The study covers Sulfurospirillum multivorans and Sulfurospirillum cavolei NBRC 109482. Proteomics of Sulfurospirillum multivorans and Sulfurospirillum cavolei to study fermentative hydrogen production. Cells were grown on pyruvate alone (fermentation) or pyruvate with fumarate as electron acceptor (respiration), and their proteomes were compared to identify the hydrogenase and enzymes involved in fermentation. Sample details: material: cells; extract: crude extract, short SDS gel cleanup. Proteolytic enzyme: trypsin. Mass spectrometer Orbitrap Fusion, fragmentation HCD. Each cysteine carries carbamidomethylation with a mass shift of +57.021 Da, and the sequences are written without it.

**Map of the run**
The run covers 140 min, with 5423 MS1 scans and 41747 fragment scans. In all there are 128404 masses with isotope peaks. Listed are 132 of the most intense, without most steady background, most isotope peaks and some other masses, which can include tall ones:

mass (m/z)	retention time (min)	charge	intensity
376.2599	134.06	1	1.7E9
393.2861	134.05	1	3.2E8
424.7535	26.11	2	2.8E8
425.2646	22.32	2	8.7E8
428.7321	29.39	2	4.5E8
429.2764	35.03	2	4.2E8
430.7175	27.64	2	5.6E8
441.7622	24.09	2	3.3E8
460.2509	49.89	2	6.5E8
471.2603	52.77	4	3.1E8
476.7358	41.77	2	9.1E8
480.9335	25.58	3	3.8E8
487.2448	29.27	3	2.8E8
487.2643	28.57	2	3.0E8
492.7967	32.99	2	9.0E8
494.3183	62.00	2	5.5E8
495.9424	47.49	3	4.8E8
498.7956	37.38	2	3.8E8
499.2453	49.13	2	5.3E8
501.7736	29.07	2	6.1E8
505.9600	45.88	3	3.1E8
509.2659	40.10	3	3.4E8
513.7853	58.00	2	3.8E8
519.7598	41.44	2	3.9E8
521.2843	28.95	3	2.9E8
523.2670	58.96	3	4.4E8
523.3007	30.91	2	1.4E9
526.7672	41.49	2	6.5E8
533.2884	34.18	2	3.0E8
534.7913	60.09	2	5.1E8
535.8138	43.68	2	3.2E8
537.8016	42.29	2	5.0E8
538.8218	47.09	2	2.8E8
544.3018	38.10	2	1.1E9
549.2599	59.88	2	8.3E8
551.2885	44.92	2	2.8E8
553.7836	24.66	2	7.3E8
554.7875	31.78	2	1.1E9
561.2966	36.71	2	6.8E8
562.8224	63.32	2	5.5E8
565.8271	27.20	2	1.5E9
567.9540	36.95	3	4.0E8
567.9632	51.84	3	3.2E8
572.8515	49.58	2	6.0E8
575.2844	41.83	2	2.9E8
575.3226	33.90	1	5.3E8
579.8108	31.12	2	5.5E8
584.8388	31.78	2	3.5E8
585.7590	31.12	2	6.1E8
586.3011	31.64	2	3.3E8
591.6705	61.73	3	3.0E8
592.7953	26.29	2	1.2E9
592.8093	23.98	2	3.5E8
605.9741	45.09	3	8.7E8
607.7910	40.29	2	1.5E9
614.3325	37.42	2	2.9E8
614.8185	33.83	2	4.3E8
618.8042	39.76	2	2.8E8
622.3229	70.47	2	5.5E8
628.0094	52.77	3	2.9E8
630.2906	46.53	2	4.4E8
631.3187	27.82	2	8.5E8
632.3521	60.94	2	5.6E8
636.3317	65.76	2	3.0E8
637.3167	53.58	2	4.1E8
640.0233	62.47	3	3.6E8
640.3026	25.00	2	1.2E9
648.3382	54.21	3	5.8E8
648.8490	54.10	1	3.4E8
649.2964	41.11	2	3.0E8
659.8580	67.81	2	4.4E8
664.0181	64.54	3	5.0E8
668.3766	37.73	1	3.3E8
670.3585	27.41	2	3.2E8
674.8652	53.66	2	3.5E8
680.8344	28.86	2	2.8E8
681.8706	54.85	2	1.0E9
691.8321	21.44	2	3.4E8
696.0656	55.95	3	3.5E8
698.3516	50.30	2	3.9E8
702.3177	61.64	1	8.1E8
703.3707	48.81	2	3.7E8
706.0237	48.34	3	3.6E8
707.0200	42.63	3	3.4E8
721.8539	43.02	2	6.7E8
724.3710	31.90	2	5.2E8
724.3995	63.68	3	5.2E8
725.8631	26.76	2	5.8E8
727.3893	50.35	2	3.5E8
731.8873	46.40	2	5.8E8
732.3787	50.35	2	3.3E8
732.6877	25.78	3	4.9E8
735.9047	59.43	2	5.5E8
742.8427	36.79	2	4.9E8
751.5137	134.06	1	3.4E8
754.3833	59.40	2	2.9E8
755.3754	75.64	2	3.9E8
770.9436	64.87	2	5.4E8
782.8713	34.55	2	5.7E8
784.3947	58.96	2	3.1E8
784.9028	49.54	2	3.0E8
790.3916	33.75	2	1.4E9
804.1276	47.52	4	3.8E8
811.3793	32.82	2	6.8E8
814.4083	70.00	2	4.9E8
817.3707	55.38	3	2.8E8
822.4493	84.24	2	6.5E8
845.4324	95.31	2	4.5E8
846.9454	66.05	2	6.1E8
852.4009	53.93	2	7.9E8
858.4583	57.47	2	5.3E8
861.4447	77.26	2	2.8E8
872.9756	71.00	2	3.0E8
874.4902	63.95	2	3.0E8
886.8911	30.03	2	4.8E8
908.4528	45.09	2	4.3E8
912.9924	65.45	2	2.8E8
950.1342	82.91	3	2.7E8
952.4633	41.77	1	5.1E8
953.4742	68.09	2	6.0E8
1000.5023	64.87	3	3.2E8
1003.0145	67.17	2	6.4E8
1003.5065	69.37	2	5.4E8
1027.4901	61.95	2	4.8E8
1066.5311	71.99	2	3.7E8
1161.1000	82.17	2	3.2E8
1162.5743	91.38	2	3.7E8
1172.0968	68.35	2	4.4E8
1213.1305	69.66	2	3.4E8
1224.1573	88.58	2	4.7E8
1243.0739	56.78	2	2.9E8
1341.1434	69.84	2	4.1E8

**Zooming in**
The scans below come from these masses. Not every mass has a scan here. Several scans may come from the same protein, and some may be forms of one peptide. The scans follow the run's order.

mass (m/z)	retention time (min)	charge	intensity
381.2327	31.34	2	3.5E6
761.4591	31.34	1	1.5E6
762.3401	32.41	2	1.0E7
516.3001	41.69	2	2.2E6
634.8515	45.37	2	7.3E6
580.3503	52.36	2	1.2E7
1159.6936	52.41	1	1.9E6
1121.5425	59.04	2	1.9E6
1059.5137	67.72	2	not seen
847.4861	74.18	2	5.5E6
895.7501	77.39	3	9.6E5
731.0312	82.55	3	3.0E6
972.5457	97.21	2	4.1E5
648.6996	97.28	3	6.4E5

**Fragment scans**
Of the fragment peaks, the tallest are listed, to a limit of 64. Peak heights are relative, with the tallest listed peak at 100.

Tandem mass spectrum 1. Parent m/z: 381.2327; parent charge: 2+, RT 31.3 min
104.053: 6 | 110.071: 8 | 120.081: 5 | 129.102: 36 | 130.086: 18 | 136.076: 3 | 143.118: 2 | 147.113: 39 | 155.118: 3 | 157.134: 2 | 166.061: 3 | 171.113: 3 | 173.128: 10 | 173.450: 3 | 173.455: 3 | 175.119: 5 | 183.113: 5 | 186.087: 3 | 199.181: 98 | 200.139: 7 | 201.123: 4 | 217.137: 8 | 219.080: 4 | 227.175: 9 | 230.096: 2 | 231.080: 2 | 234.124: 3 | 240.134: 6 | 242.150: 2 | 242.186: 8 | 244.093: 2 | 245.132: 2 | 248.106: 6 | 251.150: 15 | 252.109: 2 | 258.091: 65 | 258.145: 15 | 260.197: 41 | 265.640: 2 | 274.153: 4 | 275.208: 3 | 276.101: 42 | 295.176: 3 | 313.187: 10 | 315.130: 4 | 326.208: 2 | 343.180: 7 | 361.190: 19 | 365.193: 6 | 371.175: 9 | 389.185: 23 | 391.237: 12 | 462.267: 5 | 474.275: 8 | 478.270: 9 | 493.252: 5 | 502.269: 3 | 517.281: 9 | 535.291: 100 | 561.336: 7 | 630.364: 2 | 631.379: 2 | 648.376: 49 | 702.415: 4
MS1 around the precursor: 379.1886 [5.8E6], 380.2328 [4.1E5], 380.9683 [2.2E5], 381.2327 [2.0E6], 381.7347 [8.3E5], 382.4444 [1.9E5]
Match: IIGSMIK, probability 99%
Source protein: Hydroxyethylthiazole kinase (thiM, A0AA86AMY8)
Peaks accounted for:
y_5+: 535.291
a_2+: 199.181
internal GSM-H2O: 258.091
y_6+: 648.376
internal GSM: 276.101
y_2+: 260.197
y_1+: 147.113
y_1-H2O+: 129.102
internal IGSM: 389.185
y_1-NH3+: 130.086
internal IGS: 258.145
y_3+: 391.237
b_2+: 227.175
y_5-H2O+: 517.281
y_4+: 478.270
y_2-H2O+: 242.186
a_5+: 474.275
internal MI-CO: 217.137
internal IGS-H2O: 240.134
imm(M): 104.053
internal SM: 219.080
internal IG: 171.113
b_5+: 502.269
internal MI: 245.132
internal IG-CO: 143.118
y_6-H2O+: 630.364

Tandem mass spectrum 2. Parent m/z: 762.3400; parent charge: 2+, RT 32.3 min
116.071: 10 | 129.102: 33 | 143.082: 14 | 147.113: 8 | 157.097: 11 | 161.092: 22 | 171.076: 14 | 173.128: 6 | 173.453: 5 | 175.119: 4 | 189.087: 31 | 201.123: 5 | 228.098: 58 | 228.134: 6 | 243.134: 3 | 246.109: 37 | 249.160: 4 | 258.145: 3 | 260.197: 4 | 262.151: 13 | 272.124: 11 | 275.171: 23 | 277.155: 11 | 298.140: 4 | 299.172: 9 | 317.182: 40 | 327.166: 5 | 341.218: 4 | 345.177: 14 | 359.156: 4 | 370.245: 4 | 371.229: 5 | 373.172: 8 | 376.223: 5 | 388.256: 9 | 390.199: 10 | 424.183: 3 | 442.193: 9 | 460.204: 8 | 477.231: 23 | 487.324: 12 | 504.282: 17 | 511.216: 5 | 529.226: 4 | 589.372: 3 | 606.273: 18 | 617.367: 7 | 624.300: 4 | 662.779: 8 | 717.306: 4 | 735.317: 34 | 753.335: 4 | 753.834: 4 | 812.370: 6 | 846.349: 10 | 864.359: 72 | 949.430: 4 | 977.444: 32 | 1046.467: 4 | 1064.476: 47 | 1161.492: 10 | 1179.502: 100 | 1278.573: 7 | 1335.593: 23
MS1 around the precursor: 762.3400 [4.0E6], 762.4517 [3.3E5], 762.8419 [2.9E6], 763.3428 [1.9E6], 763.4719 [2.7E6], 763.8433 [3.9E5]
Match: STGVDSLEEESDGAK, probability 99%
Source protein: Hydroxyethylthiazole kinase (thiM, A0AA86AMY8)
Peaks accounted for:
y_11+: 1179.502
y_8+: 864.359
b_3-H2O+: 228.098
y_10+: 1064.476
a_4+: 317.182
b_3+: 246.109
y_7+: 735.317
y_1-H2O+: 129.102
y_9+: 977.444
b_2+: 189.087
y_3+: 275.171
y_13+: 1335.593
y_5+: 477.231
a_2+: 161.092
y_6+: 606.273
b_4+: 345.177
b_2-H2O+: 171.076
internal GV: 157.097
internal GVD: 272.124
y_4+: 390.199
y_8-H2O+: 846.349
y_11-H2O+: 1161.492
b_5-H2O+: 442.193
y_1+: 147.113
b_5+: 460.204
y_4-NH3+: 373.172
y_12+: 1278.573
b_4-H2O+: 327.166
y_2-NH3+: 201.123
p-H2O++ iso1: 753.834
y_10-H2O+: 1046.467
y_7-H2O+: 717.306
y_7-H2O++: 359.156
p-H2O++: 753.335
b_6-H2O+: 529.226
internal LE: 243.134
y_3-NH3+: 258.145

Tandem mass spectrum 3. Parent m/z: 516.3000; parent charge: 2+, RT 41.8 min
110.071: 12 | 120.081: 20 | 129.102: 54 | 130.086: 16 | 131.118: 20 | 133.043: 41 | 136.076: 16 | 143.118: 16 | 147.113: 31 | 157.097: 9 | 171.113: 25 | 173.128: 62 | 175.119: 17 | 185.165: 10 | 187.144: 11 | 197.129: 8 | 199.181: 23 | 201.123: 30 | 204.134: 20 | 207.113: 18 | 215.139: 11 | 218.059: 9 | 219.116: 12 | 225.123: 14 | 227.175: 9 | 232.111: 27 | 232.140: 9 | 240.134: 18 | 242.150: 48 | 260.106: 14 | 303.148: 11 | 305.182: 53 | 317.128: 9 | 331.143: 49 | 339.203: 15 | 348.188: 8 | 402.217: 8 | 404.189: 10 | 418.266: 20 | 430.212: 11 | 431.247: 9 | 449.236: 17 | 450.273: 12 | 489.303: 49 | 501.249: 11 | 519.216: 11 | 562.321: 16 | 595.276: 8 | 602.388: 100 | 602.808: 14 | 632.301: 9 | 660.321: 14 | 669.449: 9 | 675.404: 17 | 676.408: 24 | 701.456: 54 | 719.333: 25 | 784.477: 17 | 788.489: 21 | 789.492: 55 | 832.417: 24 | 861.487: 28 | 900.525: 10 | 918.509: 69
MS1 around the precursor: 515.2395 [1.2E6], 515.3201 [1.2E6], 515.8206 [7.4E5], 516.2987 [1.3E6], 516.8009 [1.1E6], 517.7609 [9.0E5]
Match: LGCVIAITGK, probability 99%
Source protein: Hydroxyethylthiazole kinase (thiM, A0AA86AMY8)
Peaks accounted for:
y_6+: 602.388
y_9+: 918.509
y_1-H2O+: 129.102
y_7+: 701.456
y_3+: 305.182
b_3+: 331.143
y_5+: 489.303
imm(C(cam)): 133.043
y_1+: 147.113
y_8+: 861.487
b_2+: 171.113
y_4+: 418.266
y_2+: 204.134
a_2+: 143.118
y_1-NH3+: 130.086
a_3+: 303.148
b_4+: 430.212
y_8++: 431.247
internal GCV: 317.128
a_4+: 402.217
Likely interfering peptide: SILSIDGDGR (2+, m/z 516.77): y_1+ 175.119, b_2+ 201.123, y_2+ 232.140, y_4+ 404.189, y_5+ 519.216, y_6+ 632.301, y_7+ 719.333, y_8+ 832.417

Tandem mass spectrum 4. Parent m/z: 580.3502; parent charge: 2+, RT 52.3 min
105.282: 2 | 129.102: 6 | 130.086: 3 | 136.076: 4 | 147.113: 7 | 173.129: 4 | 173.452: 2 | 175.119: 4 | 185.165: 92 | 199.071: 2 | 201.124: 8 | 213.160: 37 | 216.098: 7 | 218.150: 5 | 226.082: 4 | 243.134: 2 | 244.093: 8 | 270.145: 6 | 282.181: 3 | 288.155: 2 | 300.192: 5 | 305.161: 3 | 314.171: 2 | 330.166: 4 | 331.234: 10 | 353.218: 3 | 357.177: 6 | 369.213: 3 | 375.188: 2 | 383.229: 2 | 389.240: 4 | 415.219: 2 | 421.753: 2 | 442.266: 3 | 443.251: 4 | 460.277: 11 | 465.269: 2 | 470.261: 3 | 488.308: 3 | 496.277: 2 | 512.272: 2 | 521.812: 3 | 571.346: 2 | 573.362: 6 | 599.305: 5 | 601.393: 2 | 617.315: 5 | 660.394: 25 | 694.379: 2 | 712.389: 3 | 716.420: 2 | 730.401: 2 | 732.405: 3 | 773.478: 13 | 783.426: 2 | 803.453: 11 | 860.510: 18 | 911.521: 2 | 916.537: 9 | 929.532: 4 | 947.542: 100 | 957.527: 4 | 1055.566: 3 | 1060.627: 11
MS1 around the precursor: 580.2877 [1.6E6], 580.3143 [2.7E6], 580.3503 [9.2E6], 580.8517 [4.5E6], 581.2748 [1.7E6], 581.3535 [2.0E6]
Match: VLSSLSIELAK, probability 99%
Source protein: histidine kinase (SMUL_0766, A0AA86AJT9)
Peaks accounted for:
y_9+: 947.542
a_2+: 185.165
b_2+: 213.160
y_6+: 660.394
y_8+: 860.510
y_7+: 773.478
y_10+: 1060.627
y_4+: 460.277
y_3+: 331.234
y_2-NH3+: 201.124
y_1+: 147.113
y_1-H2O+: 129.102
y_5+: 573.362
internal LSS-H2O: 270.145
y_2+: 218.150
b_3+: 300.192
internal SIE: 330.166
y_9-H2O+: 929.532
y_4-NH3+: 443.251
b_4-H2O+: 369.213
b_3-H2O+: 282.181
y_10-H2O++: 521.812
y_1-NH3+: 130.086
y_4-H2O+: 442.266
y_8-H2O++: 421.753
internal LSS: 288.155
internal SSLS: 375.188
p-H2O++: 571.346
y_9-H2O++: 465.269
internal IE: 243.134
internal ELA: 314.171
Likely interfering peptide: NELSDIVLEK (2+, m/z 580.31): b_2+ 244.093, b_3+ 357.177, y_3+ 389.240, y_4+ 488.308, y_5+ 601.393, y_6+ 716.420, y_7+ 803.453, y_8+ 916.537

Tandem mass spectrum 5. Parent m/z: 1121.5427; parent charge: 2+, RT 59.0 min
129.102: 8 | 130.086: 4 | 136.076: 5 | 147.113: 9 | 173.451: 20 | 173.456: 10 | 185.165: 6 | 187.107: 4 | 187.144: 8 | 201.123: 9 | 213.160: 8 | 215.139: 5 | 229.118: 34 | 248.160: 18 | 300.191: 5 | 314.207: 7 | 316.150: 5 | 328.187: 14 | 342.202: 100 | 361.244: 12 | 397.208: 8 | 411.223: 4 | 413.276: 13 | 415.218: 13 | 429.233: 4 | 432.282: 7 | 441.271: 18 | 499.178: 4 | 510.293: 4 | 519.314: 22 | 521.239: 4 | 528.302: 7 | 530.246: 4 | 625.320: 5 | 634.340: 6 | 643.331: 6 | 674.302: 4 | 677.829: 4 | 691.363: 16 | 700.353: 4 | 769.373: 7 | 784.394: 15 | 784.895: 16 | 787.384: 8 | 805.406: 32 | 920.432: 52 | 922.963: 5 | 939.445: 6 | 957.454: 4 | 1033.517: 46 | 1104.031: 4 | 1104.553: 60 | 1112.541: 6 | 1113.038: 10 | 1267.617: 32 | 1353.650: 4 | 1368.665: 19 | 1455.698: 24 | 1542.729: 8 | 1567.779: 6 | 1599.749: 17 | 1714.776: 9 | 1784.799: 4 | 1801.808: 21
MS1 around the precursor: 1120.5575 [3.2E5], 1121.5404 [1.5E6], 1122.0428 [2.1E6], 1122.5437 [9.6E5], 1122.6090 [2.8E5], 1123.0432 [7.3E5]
Match: IDIVSDGSSTYALDNGDSALTK, probability 99%
Source protein: Hydroxyethylthiazole kinase (thiM, A0AA86AMY8)
Peaks accounted for:
b_3+: 342.202
y_11+: 1104.553
y_9+: 920.432
y_10+: 1033.517
b_2+: 229.118
y_12+: 1267.617
y_8+: 805.406
y_14+: 1455.698
y_5+: 519.314
y_18+: 1801.808
y_13+: 1368.665
b_4+: 441.271
y_2+: 248.160
y_16+: 1599.749
y_7+: 691.363
internal DIV: 328.187
a_4+: 413.276
internal DIVS: 415.218
y_3+: 361.244
p-H2O++ iso1: 1113.038
y_17+: 1714.776
y_1+: 147.113
a_2+: 201.123
y_15+: 1542.729
y_1-H2O+: 129.102
internal LT-CO: 187.144
b_8+: 787.384
internal IV: 213.160
b_8-H2O+: 769.373
y_4+: 432.282
a_3+: 314.207
b_5+: 528.302
internal IV-CO: 185.165
p-H2O++: 1112.541
y_6+: 634.340
b_6+: 643.331
internal LT: 215.139
imm(Y): 136.076
b_6-H2O+: 625.320
internal IVS: 300.191
b_5-H2O+: 510.293
b_10-H2O+: 957.454
y_1-NH3+: 130.086
b_7+: 700.353
internal VS: 187.107

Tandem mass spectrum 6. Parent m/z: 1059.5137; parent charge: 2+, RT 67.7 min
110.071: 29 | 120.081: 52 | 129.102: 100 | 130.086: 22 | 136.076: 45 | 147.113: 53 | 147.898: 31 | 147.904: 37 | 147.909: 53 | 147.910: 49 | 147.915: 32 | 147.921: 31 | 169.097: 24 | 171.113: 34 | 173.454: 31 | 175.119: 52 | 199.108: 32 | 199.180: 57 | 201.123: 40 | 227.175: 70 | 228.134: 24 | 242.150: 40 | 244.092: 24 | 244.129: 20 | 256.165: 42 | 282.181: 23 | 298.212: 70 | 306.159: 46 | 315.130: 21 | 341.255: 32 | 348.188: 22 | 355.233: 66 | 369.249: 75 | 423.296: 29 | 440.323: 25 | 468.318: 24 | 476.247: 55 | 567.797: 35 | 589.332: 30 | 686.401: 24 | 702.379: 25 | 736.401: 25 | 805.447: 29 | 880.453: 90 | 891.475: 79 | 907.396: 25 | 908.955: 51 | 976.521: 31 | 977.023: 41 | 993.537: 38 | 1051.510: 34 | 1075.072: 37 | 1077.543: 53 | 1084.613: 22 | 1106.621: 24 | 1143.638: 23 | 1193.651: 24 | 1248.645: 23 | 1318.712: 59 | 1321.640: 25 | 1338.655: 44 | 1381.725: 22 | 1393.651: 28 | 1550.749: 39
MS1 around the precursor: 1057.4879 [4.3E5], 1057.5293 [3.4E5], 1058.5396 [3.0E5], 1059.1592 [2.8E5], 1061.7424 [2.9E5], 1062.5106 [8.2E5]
Match: LTGTGCM[Oxidation]STSLIGSFLGASNK, probability 99%
Source protein: Hydroxyethylthiazole kinase (thiM, A0AA86AMY8)
Peaks accounted for:
y_1-H2O+: 129.102
y_9+: 880.453
y_5+: 476.247
y_1+: 147.113
imm(F): 120.081
internal LGA: 242.150
y_10+: 993.537
y_6+: 589.332
y_7+: 736.401
y_11+: 1106.621
y_12+: 1193.651
y_14+: 1381.725
y_1-NH3+: 130.086
y_3+: 348.188
y_2-NH3+: 244.129

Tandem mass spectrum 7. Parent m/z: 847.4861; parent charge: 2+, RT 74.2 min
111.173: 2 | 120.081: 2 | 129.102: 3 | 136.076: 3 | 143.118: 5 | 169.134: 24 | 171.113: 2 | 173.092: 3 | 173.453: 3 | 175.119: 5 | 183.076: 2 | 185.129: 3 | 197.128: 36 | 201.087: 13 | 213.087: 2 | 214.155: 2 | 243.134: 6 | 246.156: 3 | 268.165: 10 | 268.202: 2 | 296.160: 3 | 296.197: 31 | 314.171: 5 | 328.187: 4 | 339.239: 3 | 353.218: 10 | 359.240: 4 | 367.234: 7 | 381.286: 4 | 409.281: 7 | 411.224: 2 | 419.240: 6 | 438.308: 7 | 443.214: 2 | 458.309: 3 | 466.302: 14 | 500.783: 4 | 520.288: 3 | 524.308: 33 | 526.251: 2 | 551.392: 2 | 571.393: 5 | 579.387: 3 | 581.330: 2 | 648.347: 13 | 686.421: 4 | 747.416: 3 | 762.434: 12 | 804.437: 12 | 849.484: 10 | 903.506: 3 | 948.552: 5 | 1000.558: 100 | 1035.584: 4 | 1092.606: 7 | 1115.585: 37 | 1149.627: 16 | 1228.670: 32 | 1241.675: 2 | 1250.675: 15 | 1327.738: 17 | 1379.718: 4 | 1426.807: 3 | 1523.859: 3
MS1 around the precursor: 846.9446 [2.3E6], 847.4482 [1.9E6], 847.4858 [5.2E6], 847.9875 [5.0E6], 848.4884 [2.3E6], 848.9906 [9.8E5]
Match: GIPVVLDPVGVGATPFR, probability 99%
Source protein: Hydroxyethylthiazole kinase (thiM, A0AA86AMY8)
Peaks accounted for:
y_10+: 1000.558
y_11+: 1115.585
internal PV: 197.128
internal PVVLD: 524.308
y_12+: 1228.670
internal PVV: 296.197
internal PV-CO: 169.134
y_13+: 1327.738
b_5+: 466.302
y_6+: 648.347
y_15++: 762.434
y_8+: 804.437
internal PVGV: 353.218
b_3+: 268.165
internal IPVV: 409.281
a_5+: 438.308
b_4+: 367.234
y_3+: 419.240
a_2+: 143.118
y_1+: 175.119
y_10++: 500.783
internal VLD: 328.187
y_9+: 903.506
a_4+: 339.239
y_4+: 520.288
y_7+: 747.416
b_6+: 579.387
y_14+: 1426.807
y_15+: 1523.859
internal AT: 173.092
imm(F): 120.081
b_2+: 171.113
internal DP: 213.087
a_6+: 551.392
Likely interfering peptide: EALETGGSVYDIVLAR (2+, m/z 846.95): b_2+ 201.087, y_2+ 246.156, b_3+ 314.171, y_3+ 359.240, b_4+ 443.214, y_4+ 458.309, y_5+ 571.393, y_6+ 686.421, y_7+ 849.484, y_8+ 948.552, y_9+ 1035.584, y_10+ 1092.606, y_11+ 1149.627, y_12+ 1250.675, y_13+ 1379.718

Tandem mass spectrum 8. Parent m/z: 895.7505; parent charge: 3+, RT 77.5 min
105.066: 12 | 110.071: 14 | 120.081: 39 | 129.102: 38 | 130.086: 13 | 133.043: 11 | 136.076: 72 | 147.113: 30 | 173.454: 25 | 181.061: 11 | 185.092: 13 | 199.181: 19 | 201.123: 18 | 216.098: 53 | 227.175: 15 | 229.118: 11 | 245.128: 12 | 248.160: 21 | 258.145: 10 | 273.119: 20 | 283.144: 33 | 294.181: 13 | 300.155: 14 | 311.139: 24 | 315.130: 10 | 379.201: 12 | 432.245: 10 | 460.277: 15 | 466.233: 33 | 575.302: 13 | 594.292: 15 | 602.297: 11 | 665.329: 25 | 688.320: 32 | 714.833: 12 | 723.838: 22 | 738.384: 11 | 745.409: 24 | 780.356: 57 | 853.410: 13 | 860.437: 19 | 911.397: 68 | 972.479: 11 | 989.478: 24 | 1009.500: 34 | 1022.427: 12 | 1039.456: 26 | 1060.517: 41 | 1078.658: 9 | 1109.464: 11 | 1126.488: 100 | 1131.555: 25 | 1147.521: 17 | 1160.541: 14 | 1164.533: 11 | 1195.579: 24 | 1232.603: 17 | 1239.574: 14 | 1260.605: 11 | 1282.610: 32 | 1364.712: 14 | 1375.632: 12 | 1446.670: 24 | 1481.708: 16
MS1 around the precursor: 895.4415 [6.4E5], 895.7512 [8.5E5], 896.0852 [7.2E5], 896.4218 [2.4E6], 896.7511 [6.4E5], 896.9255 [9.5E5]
Match: SQGMGTFHTSLIDAISQMDAQSMTK, probability 99%
Source protein: Hydroxyethylthiazole kinase (thiM, A0AA86AMY8)
Peaks accounted for:
y_10+: 1126.488
y_8+: 911.397
y_7+: 780.356
b_2+: 216.098
imm(F): 120.081
y_1-H2O+: 129.102
y_4+: 466.233
b_13++: 688.320
y_1+: 147.113
y_9+: 1039.456
y_6+: 665.329
b_14+: 1446.670
b_14++: 723.838
y_2+: 248.160
b_3+: 273.119
internal LI-CO: 199.181
internal SL: 201.123
b_11+: 1147.521
a_12+: 1232.603
y_5+: 594.292
internal LI: 227.175
internal IDA: 300.155
y_11+: 1239.574
imm(H): 110.071
y_1-NH3+: 130.086
b_14-H2O++: 714.833
y_9-NH3+: 1022.427
b_13+: 1375.632
y_3+: 379.201
internal ID: 229.118
y_10-NH3+: 1109.464
b_12+: 1260.605
internal DAQ: 315.130

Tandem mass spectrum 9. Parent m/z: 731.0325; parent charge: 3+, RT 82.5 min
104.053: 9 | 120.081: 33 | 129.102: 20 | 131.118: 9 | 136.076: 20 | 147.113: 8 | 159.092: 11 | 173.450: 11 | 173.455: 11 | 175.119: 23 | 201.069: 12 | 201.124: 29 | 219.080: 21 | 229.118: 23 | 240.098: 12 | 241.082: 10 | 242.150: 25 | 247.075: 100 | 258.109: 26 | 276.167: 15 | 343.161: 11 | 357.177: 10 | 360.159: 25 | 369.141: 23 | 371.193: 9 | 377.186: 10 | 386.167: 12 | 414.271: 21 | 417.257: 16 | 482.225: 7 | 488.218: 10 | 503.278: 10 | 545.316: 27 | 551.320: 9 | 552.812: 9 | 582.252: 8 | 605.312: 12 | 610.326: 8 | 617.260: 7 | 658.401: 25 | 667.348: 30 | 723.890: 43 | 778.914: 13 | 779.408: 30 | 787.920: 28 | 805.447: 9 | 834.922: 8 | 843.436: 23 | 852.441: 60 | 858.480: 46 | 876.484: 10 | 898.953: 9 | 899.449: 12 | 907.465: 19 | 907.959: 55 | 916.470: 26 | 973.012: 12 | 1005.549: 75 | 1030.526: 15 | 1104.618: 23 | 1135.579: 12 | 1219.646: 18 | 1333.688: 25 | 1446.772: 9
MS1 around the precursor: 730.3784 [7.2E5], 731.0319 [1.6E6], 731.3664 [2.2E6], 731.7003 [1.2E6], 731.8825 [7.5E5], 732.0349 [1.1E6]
Match: MDIQEQLNDVFEALQNKR, probability 99%
Source protein: Hydroxyethylthiazole kinase (thiM, A0AA86AMY8)
Peaks accounted for:
b_2+: 247.075
y_8+: 1005.549
y_14++: 852.441
y_15-NH3++: 907.959
y_7+: 858.480
y_12++: 723.890
imm(F): 120.081
y_11++: 667.348
y_13-NH3++: 779.408
internal DI-CO: 201.124
y_13++: 787.920
y_4+: 545.316
y_15++: 916.470
internal QE: 258.109
internal IQ: 242.150
b_3+: 360.159
y_5+: 658.401
y_11+: 1333.688
internal DI: 229.118
y_1+: 175.119
y_9+: 1104.618
y_14-H2O++: 843.436
a_2+: 219.080
y_15-H2O++: 907.465
y_10+: 1219.646
y_3+: 417.257
y_17++: 1030.526
y_13-H2O++: 778.914
y_16++: 973.012
internal QEQ: 386.167
internal QE-H2O: 240.098
internal LND: 343.161
y_8++: 503.278
b_4+: 488.218
internal DIQ: 357.177
internal IQE: 371.193
y_12+: 1446.772
y_9++: 552.812
imm(M): 104.053
y_10++: 610.326
b_5+: 617.260

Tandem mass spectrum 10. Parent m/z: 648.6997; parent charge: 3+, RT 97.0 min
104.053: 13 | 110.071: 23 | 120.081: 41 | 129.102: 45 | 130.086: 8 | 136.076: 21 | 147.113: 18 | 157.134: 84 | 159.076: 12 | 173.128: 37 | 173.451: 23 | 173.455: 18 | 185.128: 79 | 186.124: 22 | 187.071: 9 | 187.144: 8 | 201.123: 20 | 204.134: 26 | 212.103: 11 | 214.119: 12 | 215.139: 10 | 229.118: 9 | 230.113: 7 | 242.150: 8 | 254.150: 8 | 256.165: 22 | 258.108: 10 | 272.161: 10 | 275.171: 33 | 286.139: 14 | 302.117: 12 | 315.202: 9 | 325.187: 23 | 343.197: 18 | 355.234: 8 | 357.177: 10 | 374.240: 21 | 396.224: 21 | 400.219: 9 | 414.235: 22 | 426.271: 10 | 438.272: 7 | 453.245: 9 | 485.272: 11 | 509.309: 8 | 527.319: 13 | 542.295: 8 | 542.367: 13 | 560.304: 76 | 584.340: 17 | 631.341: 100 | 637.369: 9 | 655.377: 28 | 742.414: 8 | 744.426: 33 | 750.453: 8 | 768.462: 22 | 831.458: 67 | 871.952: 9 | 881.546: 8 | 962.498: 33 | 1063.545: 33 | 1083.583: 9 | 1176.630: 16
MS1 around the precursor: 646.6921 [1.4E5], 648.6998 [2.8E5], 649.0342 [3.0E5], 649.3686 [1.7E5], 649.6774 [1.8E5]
Match: ALASAIAGILTMSIAGEVAGK, probability 99%
Source protein: Hydroxyethylthiazole kinase (thiM, A0AA86AMY8)
Peaks accounted for:
y_7+: 631.341
a_2+: 157.134
b_2+: 185.128
y_6+: 560.304
y_9+: 831.458
y_1-H2O+: 129.102
internal SI-CO: 173.128
y_8+: 744.426
y_11+: 1063.545
y_10+: 962.498
y_3+: 275.171
b_8+: 655.377
y_2+: 204.134
b_4-H2O+: 325.187
b_5+: 414.235
y_2-H2O+: 186.124
b_3+: 256.165
b_9+: 768.462
y_4+: 374.240
b_5-H2O+: 396.224
internal SI: 201.123
b_4+: 343.197
y_1+: 147.113
y_12+: 1176.630
internal GEV: 286.139
imm(M): 104.053
b_6+: 527.319
internal AS: 159.076
internal ASA-H2O: 212.103
y_5-H2O+: 485.272
internal AGEV: 357.177
internal AGE: 258.108
internal LT: 215.139
internal LAS: 272.161
b_8-H2O+: 637.369
a_4+: 315.202
internal GE: 187.071
internal EV: 229.118
b_6-H2O+: 509.309
y_6-H2O+: 542.295
y_1-NH3+: 130.086
internal LT-CO: 187.144
internal IAG: 242.150
internal IAGI: 355.234
b_9-H2O+: 750.453
b_10+: 881.546
internal LAS-H2O: 254.150
internal ASA: 230.113

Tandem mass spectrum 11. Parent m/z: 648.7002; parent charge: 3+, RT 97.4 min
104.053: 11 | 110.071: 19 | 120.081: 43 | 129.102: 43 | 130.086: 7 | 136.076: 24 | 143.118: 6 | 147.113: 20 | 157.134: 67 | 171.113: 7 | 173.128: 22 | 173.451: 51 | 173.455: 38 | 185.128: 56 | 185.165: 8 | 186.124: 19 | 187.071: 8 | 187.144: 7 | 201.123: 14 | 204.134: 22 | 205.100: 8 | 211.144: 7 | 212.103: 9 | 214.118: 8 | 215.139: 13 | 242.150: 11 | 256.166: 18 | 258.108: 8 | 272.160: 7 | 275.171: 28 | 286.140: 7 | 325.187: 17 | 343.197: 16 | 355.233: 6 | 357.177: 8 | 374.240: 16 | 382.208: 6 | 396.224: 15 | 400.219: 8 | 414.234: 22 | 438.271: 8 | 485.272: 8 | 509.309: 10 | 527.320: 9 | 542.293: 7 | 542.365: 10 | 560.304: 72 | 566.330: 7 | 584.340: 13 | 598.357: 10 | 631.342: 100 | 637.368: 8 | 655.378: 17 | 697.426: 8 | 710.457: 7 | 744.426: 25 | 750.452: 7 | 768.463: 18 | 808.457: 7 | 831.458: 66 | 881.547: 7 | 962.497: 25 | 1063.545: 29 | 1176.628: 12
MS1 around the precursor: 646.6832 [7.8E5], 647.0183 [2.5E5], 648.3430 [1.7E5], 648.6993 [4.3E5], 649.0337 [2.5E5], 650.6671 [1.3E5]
The same precursor as scan 10 and at about the same time. Recurring here: scan 10's y_4+, y_6+, y_7+, y_8+, y_9+, y_10+, y_11+ and y_12+.
Match: ALASAIAGILTMSIAGEVAGK, probability 99%
Source protein: Hydroxyethylthiazole kinase (thiM, A0AA86AMY8)
Peaks accounted for:
y_7+: 631.342
y_6+: 560.304
a_2+: 157.134
y_9+: 831.458
b_2+: 185.128
y_1-H2O+: 129.102
y_11+: 1063.545
y_3+: 275.171
y_10+: 962.497
y_8+: 744.426
internal SI-CO: 173.128
b_5+: 414.234
y_2+: 204.134
y_1+: 147.113
y_2-H2O+: 186.124
b_9+: 768.463
b_3+: 256.166
b_4-H2O+: 325.187
b_8+: 655.378
y_4+: 374.240
b_4+: 343.197
b_5-H2O+: 396.224
internal SI: 201.123
internal LT: 215.139
y_12+: 1176.628
internal IAG: 242.150
imm(M): 104.053
b_6-H2O+: 509.309
b_7+: 598.357
b_6+: 527.320
internal AGE: 258.108
internal AGEV: 357.177
b_8-H2O+: 637.368
internal GE: 187.071
y_5-H2O+: 485.272
internal GEV: 286.140
b_9-H2O+: 750.452
b_10+: 881.547
y_6-H2O+: 542.293
internal LT-CO: 187.144
y_1-NH3+: 130.086
internal LAS: 272.160
internal GI: 171.113
internal GI-CO: 143.118
internal IAGI: 355.233

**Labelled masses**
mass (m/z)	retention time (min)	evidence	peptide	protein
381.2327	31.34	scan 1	IIGSMIK	thiM
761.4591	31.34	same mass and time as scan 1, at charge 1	IIGSMIK	thiM
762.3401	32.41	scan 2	STGVDSLEEESDGAK	thiM
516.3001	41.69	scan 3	LGCVIAITGK	thiM
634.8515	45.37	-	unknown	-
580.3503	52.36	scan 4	VLSSLSIELAK	histidine kinase (A0AA86AJT9)
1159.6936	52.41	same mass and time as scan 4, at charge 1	VLSSLSIELAK	histidine kinase (A0AA86AJT9)
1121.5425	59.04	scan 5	IDIVSDGSSTYALDNGDSALTK	thiM
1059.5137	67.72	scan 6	LTGTGCM[Oxidation]STSLIGSFLGASNK	thiM
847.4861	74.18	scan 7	GIPVVLDPVGVGATPFR	thiM
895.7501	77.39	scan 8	SQGMGTFHTSLIDAISQMDAQSMTK	thiM
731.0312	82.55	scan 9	MDIQEQLNDVFEALQNKR	thiM
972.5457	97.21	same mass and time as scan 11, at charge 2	ALASAIAGILTMSIAGEVAGK	thiM
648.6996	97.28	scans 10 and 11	ALASAIAGILTMSIAGEVAGK	thiM

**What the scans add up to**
- Scans 1, 2, 3, 5, 6, 7, 8, 9, 10 and 11: 9 peptides of Hydroxyethylthiazole kinase (thiM, A0AA86AMY8). These scans cover residues 1-18, 74-80, 89-105, 138-152 and 161-259 of its 267 residues.